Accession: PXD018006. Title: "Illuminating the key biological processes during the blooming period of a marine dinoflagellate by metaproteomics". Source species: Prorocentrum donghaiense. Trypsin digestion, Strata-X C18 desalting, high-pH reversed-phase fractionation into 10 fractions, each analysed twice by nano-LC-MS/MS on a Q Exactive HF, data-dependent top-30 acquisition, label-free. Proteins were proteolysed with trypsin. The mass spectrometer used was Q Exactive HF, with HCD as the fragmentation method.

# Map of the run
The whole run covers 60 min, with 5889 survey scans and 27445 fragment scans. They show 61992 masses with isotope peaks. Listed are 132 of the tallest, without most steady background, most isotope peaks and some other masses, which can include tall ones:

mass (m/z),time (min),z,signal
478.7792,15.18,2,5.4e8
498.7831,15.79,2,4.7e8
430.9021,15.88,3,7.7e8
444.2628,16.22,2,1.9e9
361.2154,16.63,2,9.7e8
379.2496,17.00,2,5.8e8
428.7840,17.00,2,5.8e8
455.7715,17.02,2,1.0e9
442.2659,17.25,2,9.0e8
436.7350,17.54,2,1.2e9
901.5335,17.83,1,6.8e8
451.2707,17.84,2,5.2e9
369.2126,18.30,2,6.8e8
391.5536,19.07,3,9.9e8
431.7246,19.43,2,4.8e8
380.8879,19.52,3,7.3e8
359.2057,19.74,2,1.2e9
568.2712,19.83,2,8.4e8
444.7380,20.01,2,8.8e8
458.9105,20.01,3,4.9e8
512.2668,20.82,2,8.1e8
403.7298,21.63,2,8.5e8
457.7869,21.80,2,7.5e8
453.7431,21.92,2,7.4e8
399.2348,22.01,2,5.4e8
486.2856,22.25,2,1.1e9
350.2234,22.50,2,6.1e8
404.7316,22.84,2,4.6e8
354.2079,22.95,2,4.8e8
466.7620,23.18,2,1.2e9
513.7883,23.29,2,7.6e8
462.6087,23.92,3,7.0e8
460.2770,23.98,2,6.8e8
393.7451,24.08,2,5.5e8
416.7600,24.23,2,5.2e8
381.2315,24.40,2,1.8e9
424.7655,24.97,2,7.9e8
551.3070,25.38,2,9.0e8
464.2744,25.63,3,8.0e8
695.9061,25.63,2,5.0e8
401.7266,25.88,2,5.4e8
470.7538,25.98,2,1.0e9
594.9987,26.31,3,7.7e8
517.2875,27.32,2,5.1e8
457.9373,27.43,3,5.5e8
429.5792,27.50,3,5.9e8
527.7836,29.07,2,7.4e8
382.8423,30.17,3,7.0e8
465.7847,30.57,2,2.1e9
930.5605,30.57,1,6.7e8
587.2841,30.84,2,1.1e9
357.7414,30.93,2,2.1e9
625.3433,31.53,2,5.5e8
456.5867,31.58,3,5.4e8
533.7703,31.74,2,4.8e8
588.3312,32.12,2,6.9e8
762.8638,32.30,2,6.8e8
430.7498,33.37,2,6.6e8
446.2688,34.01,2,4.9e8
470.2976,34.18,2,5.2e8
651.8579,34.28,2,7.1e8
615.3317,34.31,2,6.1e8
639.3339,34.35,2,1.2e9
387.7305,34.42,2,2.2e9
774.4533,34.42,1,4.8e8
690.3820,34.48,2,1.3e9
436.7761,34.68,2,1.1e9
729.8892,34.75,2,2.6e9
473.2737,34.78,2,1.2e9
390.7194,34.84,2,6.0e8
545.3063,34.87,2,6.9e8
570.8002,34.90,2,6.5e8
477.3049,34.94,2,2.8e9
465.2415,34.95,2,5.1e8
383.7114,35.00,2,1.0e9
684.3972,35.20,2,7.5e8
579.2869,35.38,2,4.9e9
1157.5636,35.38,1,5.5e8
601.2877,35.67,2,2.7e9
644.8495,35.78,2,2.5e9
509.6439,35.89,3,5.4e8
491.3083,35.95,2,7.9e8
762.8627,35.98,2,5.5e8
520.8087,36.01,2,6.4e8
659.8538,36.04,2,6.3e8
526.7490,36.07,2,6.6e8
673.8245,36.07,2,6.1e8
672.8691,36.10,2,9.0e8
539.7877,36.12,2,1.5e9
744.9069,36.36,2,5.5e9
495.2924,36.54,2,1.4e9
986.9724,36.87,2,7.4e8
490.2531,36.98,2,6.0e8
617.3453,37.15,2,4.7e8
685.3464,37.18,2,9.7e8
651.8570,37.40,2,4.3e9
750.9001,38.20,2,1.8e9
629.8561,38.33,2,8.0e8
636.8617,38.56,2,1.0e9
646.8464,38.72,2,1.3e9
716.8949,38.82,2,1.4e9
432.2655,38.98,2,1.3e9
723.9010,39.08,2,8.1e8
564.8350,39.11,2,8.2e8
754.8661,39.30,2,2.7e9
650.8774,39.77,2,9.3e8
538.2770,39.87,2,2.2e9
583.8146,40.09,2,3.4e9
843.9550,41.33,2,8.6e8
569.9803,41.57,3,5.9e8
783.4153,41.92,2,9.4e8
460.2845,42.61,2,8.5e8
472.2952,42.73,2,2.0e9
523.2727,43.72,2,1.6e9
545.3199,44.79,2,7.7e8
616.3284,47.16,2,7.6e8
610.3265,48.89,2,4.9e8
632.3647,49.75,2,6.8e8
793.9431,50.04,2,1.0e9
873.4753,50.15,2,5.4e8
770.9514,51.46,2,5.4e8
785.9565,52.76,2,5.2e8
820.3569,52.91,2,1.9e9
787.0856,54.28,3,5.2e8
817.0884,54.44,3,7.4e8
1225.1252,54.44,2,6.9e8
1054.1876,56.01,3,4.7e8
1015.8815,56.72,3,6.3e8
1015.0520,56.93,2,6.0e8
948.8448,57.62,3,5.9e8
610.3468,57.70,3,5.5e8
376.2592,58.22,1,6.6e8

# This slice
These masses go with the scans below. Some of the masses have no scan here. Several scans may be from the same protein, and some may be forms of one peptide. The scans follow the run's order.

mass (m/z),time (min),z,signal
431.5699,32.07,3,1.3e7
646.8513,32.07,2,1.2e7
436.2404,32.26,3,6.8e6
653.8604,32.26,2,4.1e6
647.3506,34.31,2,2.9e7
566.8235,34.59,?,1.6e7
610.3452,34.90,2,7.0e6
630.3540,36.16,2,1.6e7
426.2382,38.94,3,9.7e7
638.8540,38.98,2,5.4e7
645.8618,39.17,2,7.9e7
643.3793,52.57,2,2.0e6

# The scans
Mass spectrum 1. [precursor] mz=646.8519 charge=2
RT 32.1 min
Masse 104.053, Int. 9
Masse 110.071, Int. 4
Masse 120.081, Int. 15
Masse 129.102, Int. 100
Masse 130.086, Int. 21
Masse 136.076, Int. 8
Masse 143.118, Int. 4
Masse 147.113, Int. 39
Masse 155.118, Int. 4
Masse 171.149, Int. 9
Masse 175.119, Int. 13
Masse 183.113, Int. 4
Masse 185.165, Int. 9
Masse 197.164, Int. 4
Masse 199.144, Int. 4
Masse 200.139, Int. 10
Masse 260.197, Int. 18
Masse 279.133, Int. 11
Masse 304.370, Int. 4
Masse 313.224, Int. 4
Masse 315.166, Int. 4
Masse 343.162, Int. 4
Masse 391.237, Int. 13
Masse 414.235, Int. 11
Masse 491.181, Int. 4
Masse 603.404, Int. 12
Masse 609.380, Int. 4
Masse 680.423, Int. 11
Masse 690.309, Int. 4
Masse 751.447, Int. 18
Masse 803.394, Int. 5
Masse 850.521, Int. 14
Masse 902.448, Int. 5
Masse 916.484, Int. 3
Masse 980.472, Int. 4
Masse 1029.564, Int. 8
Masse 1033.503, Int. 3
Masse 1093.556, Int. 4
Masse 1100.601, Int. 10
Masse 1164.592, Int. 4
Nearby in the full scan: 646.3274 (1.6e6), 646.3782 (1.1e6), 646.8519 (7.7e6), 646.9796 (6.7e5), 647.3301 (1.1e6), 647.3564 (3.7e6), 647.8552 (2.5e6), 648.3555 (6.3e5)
Candidates, best first:
1. KAIDDM(ox)IVMLK [near certain, 99%]
From: Uncharacterized protein (PCOR1329_LOCUS60932, A0ABN9VT98, Prorocentrum cordatum)
Fragment assignments:
M immonium 104.053
y1-H2O 129.102
y1-NH3 130.086
y1 147.113
b2-NH3 183.113
b2 200.139
y2 260.197
b3 313.224
y3 391.237
internal IDDM(ox) 491.181
b6 690.309
b7 803.394
b8 902.448
y8-CH4SO 916.484
y8 980.472
y9-CH4SO 1029.564
b9 1033.503
y9 1093.556
y10-CH4SO 1100.601
y10 1164.592

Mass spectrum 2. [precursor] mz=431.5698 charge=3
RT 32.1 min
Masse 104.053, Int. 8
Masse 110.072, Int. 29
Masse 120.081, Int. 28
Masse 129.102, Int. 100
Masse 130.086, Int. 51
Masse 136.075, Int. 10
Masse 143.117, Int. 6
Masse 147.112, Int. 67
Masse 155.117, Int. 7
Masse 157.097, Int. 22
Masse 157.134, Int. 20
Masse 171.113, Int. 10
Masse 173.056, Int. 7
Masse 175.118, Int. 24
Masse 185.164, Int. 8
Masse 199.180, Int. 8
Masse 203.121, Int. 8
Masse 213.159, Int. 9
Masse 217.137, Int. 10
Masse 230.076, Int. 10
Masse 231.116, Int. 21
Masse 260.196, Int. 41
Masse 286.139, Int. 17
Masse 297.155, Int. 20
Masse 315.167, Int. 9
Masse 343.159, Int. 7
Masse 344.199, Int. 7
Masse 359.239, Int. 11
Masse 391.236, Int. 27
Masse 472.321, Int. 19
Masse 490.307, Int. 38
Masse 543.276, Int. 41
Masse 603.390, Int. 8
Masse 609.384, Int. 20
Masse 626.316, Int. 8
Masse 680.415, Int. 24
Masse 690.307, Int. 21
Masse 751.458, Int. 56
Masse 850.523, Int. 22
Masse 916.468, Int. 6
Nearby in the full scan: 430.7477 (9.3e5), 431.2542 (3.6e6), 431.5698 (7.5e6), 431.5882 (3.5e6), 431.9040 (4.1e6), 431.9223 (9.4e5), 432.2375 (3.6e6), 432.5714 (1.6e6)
The same neutral mass as scan 1, in a different charge state and at about the same time. The peaks in common include scan 1's b6, y1, y2 and y3.
Candidates, best first:
1. KAIDDM(ox)IVMLK [near certain, 98%]
From: Uncharacterized protein (PCOR1329_LOCUS60932, A0ABN9VT98, Prorocentrum cordatum)
Fragment assignments:
M immonium 104.053
y1-H2O 129.102
y1-NH3 130.086
y1 147.112
y2 260.196
internal IVM 344.199
y3 391.236
y4 490.307
b5 543.276
y5 603.390
b6-CH4SO 626.316
b6 690.307

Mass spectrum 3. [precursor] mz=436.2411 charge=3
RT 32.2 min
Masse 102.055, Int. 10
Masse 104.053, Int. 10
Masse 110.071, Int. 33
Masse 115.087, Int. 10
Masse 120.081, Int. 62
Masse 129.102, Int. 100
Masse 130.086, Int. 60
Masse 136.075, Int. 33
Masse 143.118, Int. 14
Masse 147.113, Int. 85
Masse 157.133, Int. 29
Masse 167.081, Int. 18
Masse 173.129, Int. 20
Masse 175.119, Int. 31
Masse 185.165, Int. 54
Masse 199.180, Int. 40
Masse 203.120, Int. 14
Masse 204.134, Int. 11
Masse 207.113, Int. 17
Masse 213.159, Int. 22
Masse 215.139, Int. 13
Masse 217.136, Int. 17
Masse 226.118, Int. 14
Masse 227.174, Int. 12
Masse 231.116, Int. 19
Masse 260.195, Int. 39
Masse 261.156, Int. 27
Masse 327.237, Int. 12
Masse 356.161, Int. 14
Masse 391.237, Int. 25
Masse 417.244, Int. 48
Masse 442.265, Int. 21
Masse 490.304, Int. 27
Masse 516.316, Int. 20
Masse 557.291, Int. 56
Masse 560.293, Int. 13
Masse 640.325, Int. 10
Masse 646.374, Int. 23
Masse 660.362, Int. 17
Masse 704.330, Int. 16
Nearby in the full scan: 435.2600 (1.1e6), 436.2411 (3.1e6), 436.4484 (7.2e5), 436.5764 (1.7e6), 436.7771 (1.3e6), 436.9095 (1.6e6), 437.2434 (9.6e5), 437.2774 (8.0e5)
Relative to scan 1, the neutral mass is about 14.01 Da heavier. Shared peaks include that scan's y1, y2 and y3. Moved by the same mass: that scan's b3 to 327.237, b6 to 704.330.
Candidates, best first:
1. K(me)AIDDM(ox)IVMLK [likely, 80%]
2. KAID(me)DM(ox)IVMLK [long shot, 5%]
The fragments leave the site open.
From: Uncharacterized protein (PCOR1329_LOCUS60932, A0ABN9VT98, Prorocentrum cordatum)
Fragment assignments (first sequence):
M immonium 104.053
y1-H2O 129.102
y1-NH3 130.086
y1 147.113
y2 260.195
b3 327.237
y3 391.237
b4 442.265
y4 490.304
b5 557.291
b6-CH4SO 640.325
b6 704.330

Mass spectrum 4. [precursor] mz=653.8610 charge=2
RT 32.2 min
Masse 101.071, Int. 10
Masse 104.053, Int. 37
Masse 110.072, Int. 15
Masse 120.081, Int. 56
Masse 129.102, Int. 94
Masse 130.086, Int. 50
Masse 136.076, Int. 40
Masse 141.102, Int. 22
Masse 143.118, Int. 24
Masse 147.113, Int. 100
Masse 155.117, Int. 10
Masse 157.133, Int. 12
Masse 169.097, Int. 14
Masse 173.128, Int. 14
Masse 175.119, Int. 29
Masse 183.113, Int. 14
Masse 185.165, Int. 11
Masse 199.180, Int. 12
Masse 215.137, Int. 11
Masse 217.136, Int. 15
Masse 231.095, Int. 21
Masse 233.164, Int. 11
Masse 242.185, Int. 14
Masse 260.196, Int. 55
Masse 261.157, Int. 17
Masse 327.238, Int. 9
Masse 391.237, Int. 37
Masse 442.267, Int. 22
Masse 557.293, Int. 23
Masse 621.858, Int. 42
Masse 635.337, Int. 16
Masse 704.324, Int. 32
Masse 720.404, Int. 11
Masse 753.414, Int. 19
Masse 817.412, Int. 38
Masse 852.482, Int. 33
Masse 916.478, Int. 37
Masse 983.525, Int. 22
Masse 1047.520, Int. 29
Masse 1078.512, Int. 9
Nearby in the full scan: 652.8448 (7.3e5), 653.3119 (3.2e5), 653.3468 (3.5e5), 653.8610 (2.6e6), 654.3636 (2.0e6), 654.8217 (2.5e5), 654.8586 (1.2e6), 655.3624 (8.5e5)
Compared with scan 1, the neutral mass is about 14.02 Da heavier. Shared peaks include that scan's y1, y2 and y3. Shifted by that mass: that scan's b3 to 327.238, b6 to 704.324, b7 to 817.412, b8 to 916.478, b9 to 1047.520.
Candidates, best first:
1. K(me)AIDDM(ox)IVMLK [likely, 70%]
2. KAID(me)DM(ox)IVMLK [long shot, 15%]
The fragments leave the site open.
From: Uncharacterized protein (PCOR1329_LOCUS60932, A0ABN9VT98, Prorocentrum cordatum)
Fragment assignments (first sequence):
M immonium 104.053
y1-H2O 129.102
y1-NH3 130.086
y1 147.113
y2-H2O 242.185
y2 260.196
b3 327.238
y3 391.237
b4 442.267
b5 557.293
prec-CH4SO 2+ 621.858
b6 704.324
b7-CH4SO 753.414
b7 817.412
b8-CH4SO 852.482
b8 916.478
b9-CH4SO 983.525
b9 1047.520

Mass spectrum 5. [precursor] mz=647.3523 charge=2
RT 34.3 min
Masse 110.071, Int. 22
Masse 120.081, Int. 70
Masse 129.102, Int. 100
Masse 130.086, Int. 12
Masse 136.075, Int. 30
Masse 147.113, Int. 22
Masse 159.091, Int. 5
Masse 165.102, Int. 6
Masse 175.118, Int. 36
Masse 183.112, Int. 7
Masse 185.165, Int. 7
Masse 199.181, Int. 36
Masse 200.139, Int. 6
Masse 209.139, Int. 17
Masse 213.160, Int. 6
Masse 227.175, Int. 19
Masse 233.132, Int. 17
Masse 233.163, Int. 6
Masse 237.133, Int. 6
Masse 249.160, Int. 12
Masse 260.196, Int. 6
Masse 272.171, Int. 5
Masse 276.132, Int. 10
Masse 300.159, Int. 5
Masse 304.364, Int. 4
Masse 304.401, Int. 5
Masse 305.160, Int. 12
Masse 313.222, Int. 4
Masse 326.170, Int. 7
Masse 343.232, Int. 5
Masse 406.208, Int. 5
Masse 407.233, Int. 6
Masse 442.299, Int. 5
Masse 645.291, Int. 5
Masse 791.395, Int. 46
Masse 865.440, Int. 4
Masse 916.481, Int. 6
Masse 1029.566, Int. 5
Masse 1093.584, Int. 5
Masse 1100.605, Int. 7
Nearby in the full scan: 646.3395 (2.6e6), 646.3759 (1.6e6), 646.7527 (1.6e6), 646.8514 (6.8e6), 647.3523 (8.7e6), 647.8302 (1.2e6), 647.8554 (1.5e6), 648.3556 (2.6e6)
Candidates, best first:
1. KAIDDMIVM(ox)LK at M+1 [very likely, 85%]
2. KAIDDM(ox)IVMLK at M+1 [long shot, 5%]
The fragments leave the site open.
From: Uncharacterized protein (PCOR1329_LOCUS60932, A0ABN9VT98, Prorocentrum cordatum)
Fragment assignments (first sequence):
y1-H2O 129.102
y1-NH3 130.086
y1 147.113
b2-NH3 183.112
b2 200.139
y2 260.196
b3 313.222
y3-CH4SO 343.232
y3 407.233
y4-CH4SO 442.299
y7 865.440
y8-CH4SO 916.481
y9-CH4SO 1029.566
y10-CH4SO 1100.605

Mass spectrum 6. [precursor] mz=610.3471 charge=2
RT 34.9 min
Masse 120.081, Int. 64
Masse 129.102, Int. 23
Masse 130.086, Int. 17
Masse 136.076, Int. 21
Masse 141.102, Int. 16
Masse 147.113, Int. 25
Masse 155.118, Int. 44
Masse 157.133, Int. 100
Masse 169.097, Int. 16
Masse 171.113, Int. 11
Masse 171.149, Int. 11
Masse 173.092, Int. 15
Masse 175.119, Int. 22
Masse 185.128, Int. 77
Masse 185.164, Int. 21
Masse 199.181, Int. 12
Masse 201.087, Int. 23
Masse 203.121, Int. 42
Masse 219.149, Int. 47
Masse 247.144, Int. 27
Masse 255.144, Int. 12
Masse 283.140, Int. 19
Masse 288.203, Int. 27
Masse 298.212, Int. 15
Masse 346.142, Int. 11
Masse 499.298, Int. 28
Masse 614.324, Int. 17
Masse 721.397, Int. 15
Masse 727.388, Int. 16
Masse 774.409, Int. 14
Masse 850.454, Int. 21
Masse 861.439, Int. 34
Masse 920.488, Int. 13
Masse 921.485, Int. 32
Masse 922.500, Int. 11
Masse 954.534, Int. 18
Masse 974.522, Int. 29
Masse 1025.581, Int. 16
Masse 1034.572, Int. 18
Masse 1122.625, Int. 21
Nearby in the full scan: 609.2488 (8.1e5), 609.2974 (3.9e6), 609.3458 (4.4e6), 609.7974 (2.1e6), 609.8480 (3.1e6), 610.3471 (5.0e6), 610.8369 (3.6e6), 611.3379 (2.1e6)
Candidates, best first:
1. ALLAENQAFLK at M+2 [long shot, 30%]
From: Uncharacterized protein (PCOR1329_LOCUS60932, A0ABN9VT98, Prorocentrum cordatum), if the peptide is right
Fragment assignments:
F immonium 120.081
y1-H2O 129.102
y1-NH3 130.086
y1 147.113
a2 157.133
b2 185.128
b3 298.212
y8 920.488
y8 M+1 921.485

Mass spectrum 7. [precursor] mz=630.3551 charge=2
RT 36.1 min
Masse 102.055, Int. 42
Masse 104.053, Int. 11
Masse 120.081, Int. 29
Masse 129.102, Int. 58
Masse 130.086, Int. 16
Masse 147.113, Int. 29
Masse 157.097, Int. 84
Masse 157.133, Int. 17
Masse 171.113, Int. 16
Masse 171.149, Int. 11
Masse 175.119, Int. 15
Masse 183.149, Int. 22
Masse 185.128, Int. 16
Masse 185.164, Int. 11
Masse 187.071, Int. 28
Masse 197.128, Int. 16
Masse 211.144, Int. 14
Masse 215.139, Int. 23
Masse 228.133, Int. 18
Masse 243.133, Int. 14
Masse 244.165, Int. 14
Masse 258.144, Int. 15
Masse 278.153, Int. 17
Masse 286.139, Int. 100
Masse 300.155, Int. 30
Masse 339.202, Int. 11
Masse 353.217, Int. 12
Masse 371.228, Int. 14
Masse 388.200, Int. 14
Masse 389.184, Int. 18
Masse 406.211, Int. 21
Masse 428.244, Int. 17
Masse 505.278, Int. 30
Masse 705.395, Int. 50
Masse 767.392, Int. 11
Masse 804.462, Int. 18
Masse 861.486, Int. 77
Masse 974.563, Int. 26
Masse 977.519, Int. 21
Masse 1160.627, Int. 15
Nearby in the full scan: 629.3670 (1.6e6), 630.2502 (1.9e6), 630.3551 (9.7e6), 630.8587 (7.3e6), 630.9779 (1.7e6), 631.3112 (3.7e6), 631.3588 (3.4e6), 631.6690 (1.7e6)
Candidates, best first:
1. VGELGVSIVQMK [near certain, 99%]
From: Uncharacterized protein (PCOR1329_LOCUS17009, A0ABN9R288, Prorocentrum cordatum)
Fragment assignments:
E immonium 102.055
M immonium 104.053
a2 129.102
y1-NH3 130.086
y1 147.113
b2 157.097
internal LG 171.113
internal GE 187.071
internal EL-CO 215.139
internal VQ 228.133
internal EL 243.133
a3 258.144
y2 278.153
b3 286.139
internal GEL 300.155
y3-H2O 388.200
y3-NH3 389.184
y3 406.211
y4 505.278
y6 705.395
y7 804.462
y8 861.486
y9 974.563
y11 1160.627

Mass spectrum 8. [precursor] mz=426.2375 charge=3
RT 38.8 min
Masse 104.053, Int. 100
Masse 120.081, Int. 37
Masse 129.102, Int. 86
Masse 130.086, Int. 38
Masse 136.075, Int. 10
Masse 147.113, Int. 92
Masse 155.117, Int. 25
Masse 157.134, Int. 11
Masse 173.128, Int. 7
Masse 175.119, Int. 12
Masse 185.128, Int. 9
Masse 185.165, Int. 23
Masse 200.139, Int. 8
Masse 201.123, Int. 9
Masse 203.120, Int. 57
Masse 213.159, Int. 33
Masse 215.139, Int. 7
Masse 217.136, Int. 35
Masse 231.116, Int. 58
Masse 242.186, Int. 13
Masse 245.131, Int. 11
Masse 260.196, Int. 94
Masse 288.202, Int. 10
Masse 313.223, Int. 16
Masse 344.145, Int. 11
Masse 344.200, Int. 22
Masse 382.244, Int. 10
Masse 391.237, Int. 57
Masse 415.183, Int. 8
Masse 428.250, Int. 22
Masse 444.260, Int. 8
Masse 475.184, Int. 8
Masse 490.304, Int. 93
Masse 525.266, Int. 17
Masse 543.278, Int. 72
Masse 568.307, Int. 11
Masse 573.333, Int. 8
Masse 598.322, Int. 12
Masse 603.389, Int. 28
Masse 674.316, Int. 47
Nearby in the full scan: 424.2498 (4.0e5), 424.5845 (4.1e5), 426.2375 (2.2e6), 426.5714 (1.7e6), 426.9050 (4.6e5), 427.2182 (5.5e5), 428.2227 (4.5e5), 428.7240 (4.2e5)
Compared with scan 2, the neutral mass is about 16.00 Da lighter. The peaks in common include that scan's b5, y1, y2, y3, y4 and y5. Moved by the same mass: that scan's b6 to 674.316.
Candidates, best first:
1. KAIDDMIVMLK [near certain, 99%]
From: Uncharacterized protein (PCOR1329_LOCUS60932, A0ABN9VT98, Prorocentrum cordatum)
Fragment assignments:
M immonium 104.053
y1-H2O 129.102
y1-NH3 130.086
y1 147.113
internal AI-CO 157.134
internal AI 185.128
internal IV-CO 185.165
b2 200.139
internal VM-CO 203.120
internal IV 213.159
internal MI-CO 217.136
internal VM 231.116
y2-H2O 242.186
internal MI 245.131
y2 260.196
b3 313.223
internal IDD 344.145
internal MIV 344.200
y3 391.237
internal AIDD 415.183
b4 428.250
internal IDDM 475.184
y4 490.304
b5-H2O 525.266
b5 543.278
y5 603.389
b6 674.316

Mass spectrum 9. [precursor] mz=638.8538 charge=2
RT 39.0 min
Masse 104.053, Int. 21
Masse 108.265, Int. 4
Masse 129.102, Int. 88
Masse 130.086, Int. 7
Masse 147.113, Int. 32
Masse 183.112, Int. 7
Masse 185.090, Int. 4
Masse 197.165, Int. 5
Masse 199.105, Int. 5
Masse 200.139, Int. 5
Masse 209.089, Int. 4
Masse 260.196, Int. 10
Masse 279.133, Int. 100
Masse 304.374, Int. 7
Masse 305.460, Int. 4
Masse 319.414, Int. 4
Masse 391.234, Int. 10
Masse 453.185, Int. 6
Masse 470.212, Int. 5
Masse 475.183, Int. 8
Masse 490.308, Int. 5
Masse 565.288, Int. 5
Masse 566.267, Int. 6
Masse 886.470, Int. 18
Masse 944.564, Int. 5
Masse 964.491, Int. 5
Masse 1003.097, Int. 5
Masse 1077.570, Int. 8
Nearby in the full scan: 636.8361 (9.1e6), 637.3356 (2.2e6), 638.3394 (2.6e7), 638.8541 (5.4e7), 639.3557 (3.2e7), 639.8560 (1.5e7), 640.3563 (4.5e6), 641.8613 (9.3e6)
Same neutral mass as scan 8, at another charge and at about the same time. The peaks in common include that scan's b2, y1, y2, y3 and y4.
Candidates, best first:
1. KAIDDMIVMLK [near certain, 99%]
From: Uncharacterized protein (PCOR1329_LOCUS60932, A0ABN9VT98, Prorocentrum cordatum)
Fragment assignments:
M immonium 104.053
y1-H2O 129.102
y1-NH3 130.086
y1 147.113
b2-NH3 183.112
b2 200.139
y2 260.196
y3 391.234
internal IDDM 475.183
y4 490.308
b8 886.470
y8 964.491
y9 1077.570

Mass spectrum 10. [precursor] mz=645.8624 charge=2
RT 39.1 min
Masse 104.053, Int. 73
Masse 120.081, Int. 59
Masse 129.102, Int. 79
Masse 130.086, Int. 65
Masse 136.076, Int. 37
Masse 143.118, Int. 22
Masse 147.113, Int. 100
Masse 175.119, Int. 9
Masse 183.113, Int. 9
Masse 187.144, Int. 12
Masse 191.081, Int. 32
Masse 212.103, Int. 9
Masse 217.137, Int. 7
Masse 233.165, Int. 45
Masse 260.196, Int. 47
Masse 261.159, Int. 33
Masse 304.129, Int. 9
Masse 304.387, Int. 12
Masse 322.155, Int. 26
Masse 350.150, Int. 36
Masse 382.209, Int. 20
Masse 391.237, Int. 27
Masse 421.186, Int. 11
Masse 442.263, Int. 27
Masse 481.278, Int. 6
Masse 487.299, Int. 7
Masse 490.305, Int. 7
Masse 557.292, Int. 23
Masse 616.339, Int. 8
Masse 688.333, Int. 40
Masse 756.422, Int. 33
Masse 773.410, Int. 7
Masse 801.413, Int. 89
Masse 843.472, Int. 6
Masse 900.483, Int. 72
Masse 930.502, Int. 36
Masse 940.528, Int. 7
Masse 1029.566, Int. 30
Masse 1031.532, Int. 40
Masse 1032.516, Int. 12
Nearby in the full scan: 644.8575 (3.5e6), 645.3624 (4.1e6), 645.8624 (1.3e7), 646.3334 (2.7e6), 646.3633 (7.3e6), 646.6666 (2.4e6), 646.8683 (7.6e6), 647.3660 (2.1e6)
Against scan 9, this peptide measures about 14.02 Da heavier. The peaks in common include scan 9's y1, y2, y3 and y4. Moved by the same mass: scan 9's b8 to 900.483.
Candidates, best first:
1. KAID(me)DMIVMLK [toss-up, 55%]
2. K(me)AIDDMIVMLK [long shot, 30%]
3. KAIDD(me)MIVMLK [long shot, 5%]
The fragments leave the site open.
From: Uncharacterized protein (PCOR1329_LOCUS60932, A0ABN9VT98, Prorocentrum cordatum)
Fragment assignments (first sequence):
M immonium 104.053
y1-H2O 129.102
y1-NH3 130.086
y1 147.113
b2-NH3 183.113
y2 260.196
y3 391.237
b4 442.263
y4 490.305
b5 557.292
b6 688.333
b7 801.413
b8 900.483
b9 1031.532

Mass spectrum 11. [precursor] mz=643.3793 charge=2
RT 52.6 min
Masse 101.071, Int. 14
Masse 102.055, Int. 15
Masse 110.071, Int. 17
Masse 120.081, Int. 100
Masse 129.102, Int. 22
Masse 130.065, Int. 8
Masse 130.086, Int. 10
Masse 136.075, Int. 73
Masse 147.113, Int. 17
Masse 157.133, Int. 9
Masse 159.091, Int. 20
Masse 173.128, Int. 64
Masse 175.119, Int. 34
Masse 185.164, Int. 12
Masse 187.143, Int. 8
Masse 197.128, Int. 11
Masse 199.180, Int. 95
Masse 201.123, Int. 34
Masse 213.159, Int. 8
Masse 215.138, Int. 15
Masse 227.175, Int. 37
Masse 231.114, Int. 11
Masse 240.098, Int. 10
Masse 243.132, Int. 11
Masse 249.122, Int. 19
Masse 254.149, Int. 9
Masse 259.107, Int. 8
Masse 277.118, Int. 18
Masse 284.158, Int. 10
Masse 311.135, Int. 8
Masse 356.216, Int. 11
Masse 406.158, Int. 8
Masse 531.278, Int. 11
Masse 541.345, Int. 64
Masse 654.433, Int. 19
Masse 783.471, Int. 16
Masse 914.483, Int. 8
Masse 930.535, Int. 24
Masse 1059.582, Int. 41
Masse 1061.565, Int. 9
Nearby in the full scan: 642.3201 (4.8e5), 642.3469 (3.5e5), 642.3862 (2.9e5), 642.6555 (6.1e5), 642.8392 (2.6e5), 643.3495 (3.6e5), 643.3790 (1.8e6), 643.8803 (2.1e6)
Candidates, best first:
1. LIEFEIPGVLR [near certain, 99%]
From: Uncharacterized protein (PCOR1329_LOCUS74466, A0ABN9X8P4, Prorocentrum cordatum)
Fragment assignments:
E immonium 102.055
F immonium 120.081
y1 175.119
internal VL-CO 185.164
a2 199.180
internal VL 213.159
internal IE-CO 215.138
b2 227.175
internal IE 243.132
internal EF-CO 249.122
internal PGV 254.149
internal EF-H2O 259.107
internal EF 277.118
b3 356.216
internal EFE 406.158
y5 541.345
y6 654.433
y7 783.471
y8 930.535
y9 1059.582

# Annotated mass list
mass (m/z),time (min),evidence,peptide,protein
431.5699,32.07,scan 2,KAIDDM(ox)IVMLK,Uncharacterized protein (A0ABN9VT98)
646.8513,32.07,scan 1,KAIDDM(ox)IVMLK,Uncharacterized protein (A0ABN9VT98)
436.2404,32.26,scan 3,K(me)AIDDM(ox)IVMLK (site uncertain),Uncharacterized protein (A0ABN9VT98)
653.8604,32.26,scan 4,K(me)AIDDM(ox)IVMLK (site uncertain),Uncharacterized protein (A0ABN9VT98)
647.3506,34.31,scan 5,KAIDDMIVM(ox)LK at M+1 (site uncertain),Uncharacterized protein (A0ABN9VT98)
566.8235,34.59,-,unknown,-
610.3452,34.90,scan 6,ALLAENQAFLK at M+2 (only a guess),"Uncharacterized protein (A0ABN9VT98), if the peptide is right"
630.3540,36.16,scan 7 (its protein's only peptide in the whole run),VGELGVSIVQMK,Uncharacterized protein (A0ABN9R288) (rests on one peptide)
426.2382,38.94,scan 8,KAIDDMIVMLK,Uncharacterized protein (A0ABN9VT98)
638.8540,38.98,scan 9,KAIDDMIVMLK,Uncharacterized protein (A0ABN9VT98)
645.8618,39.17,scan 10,KAID(me)DMIVMLK (site uncertain),Uncharacterized protein (A0ABN9VT98)
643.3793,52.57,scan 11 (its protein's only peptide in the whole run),LIEFEIPGVLR,Uncharacterized protein (A0ABN9X8P4) (rests on one peptide)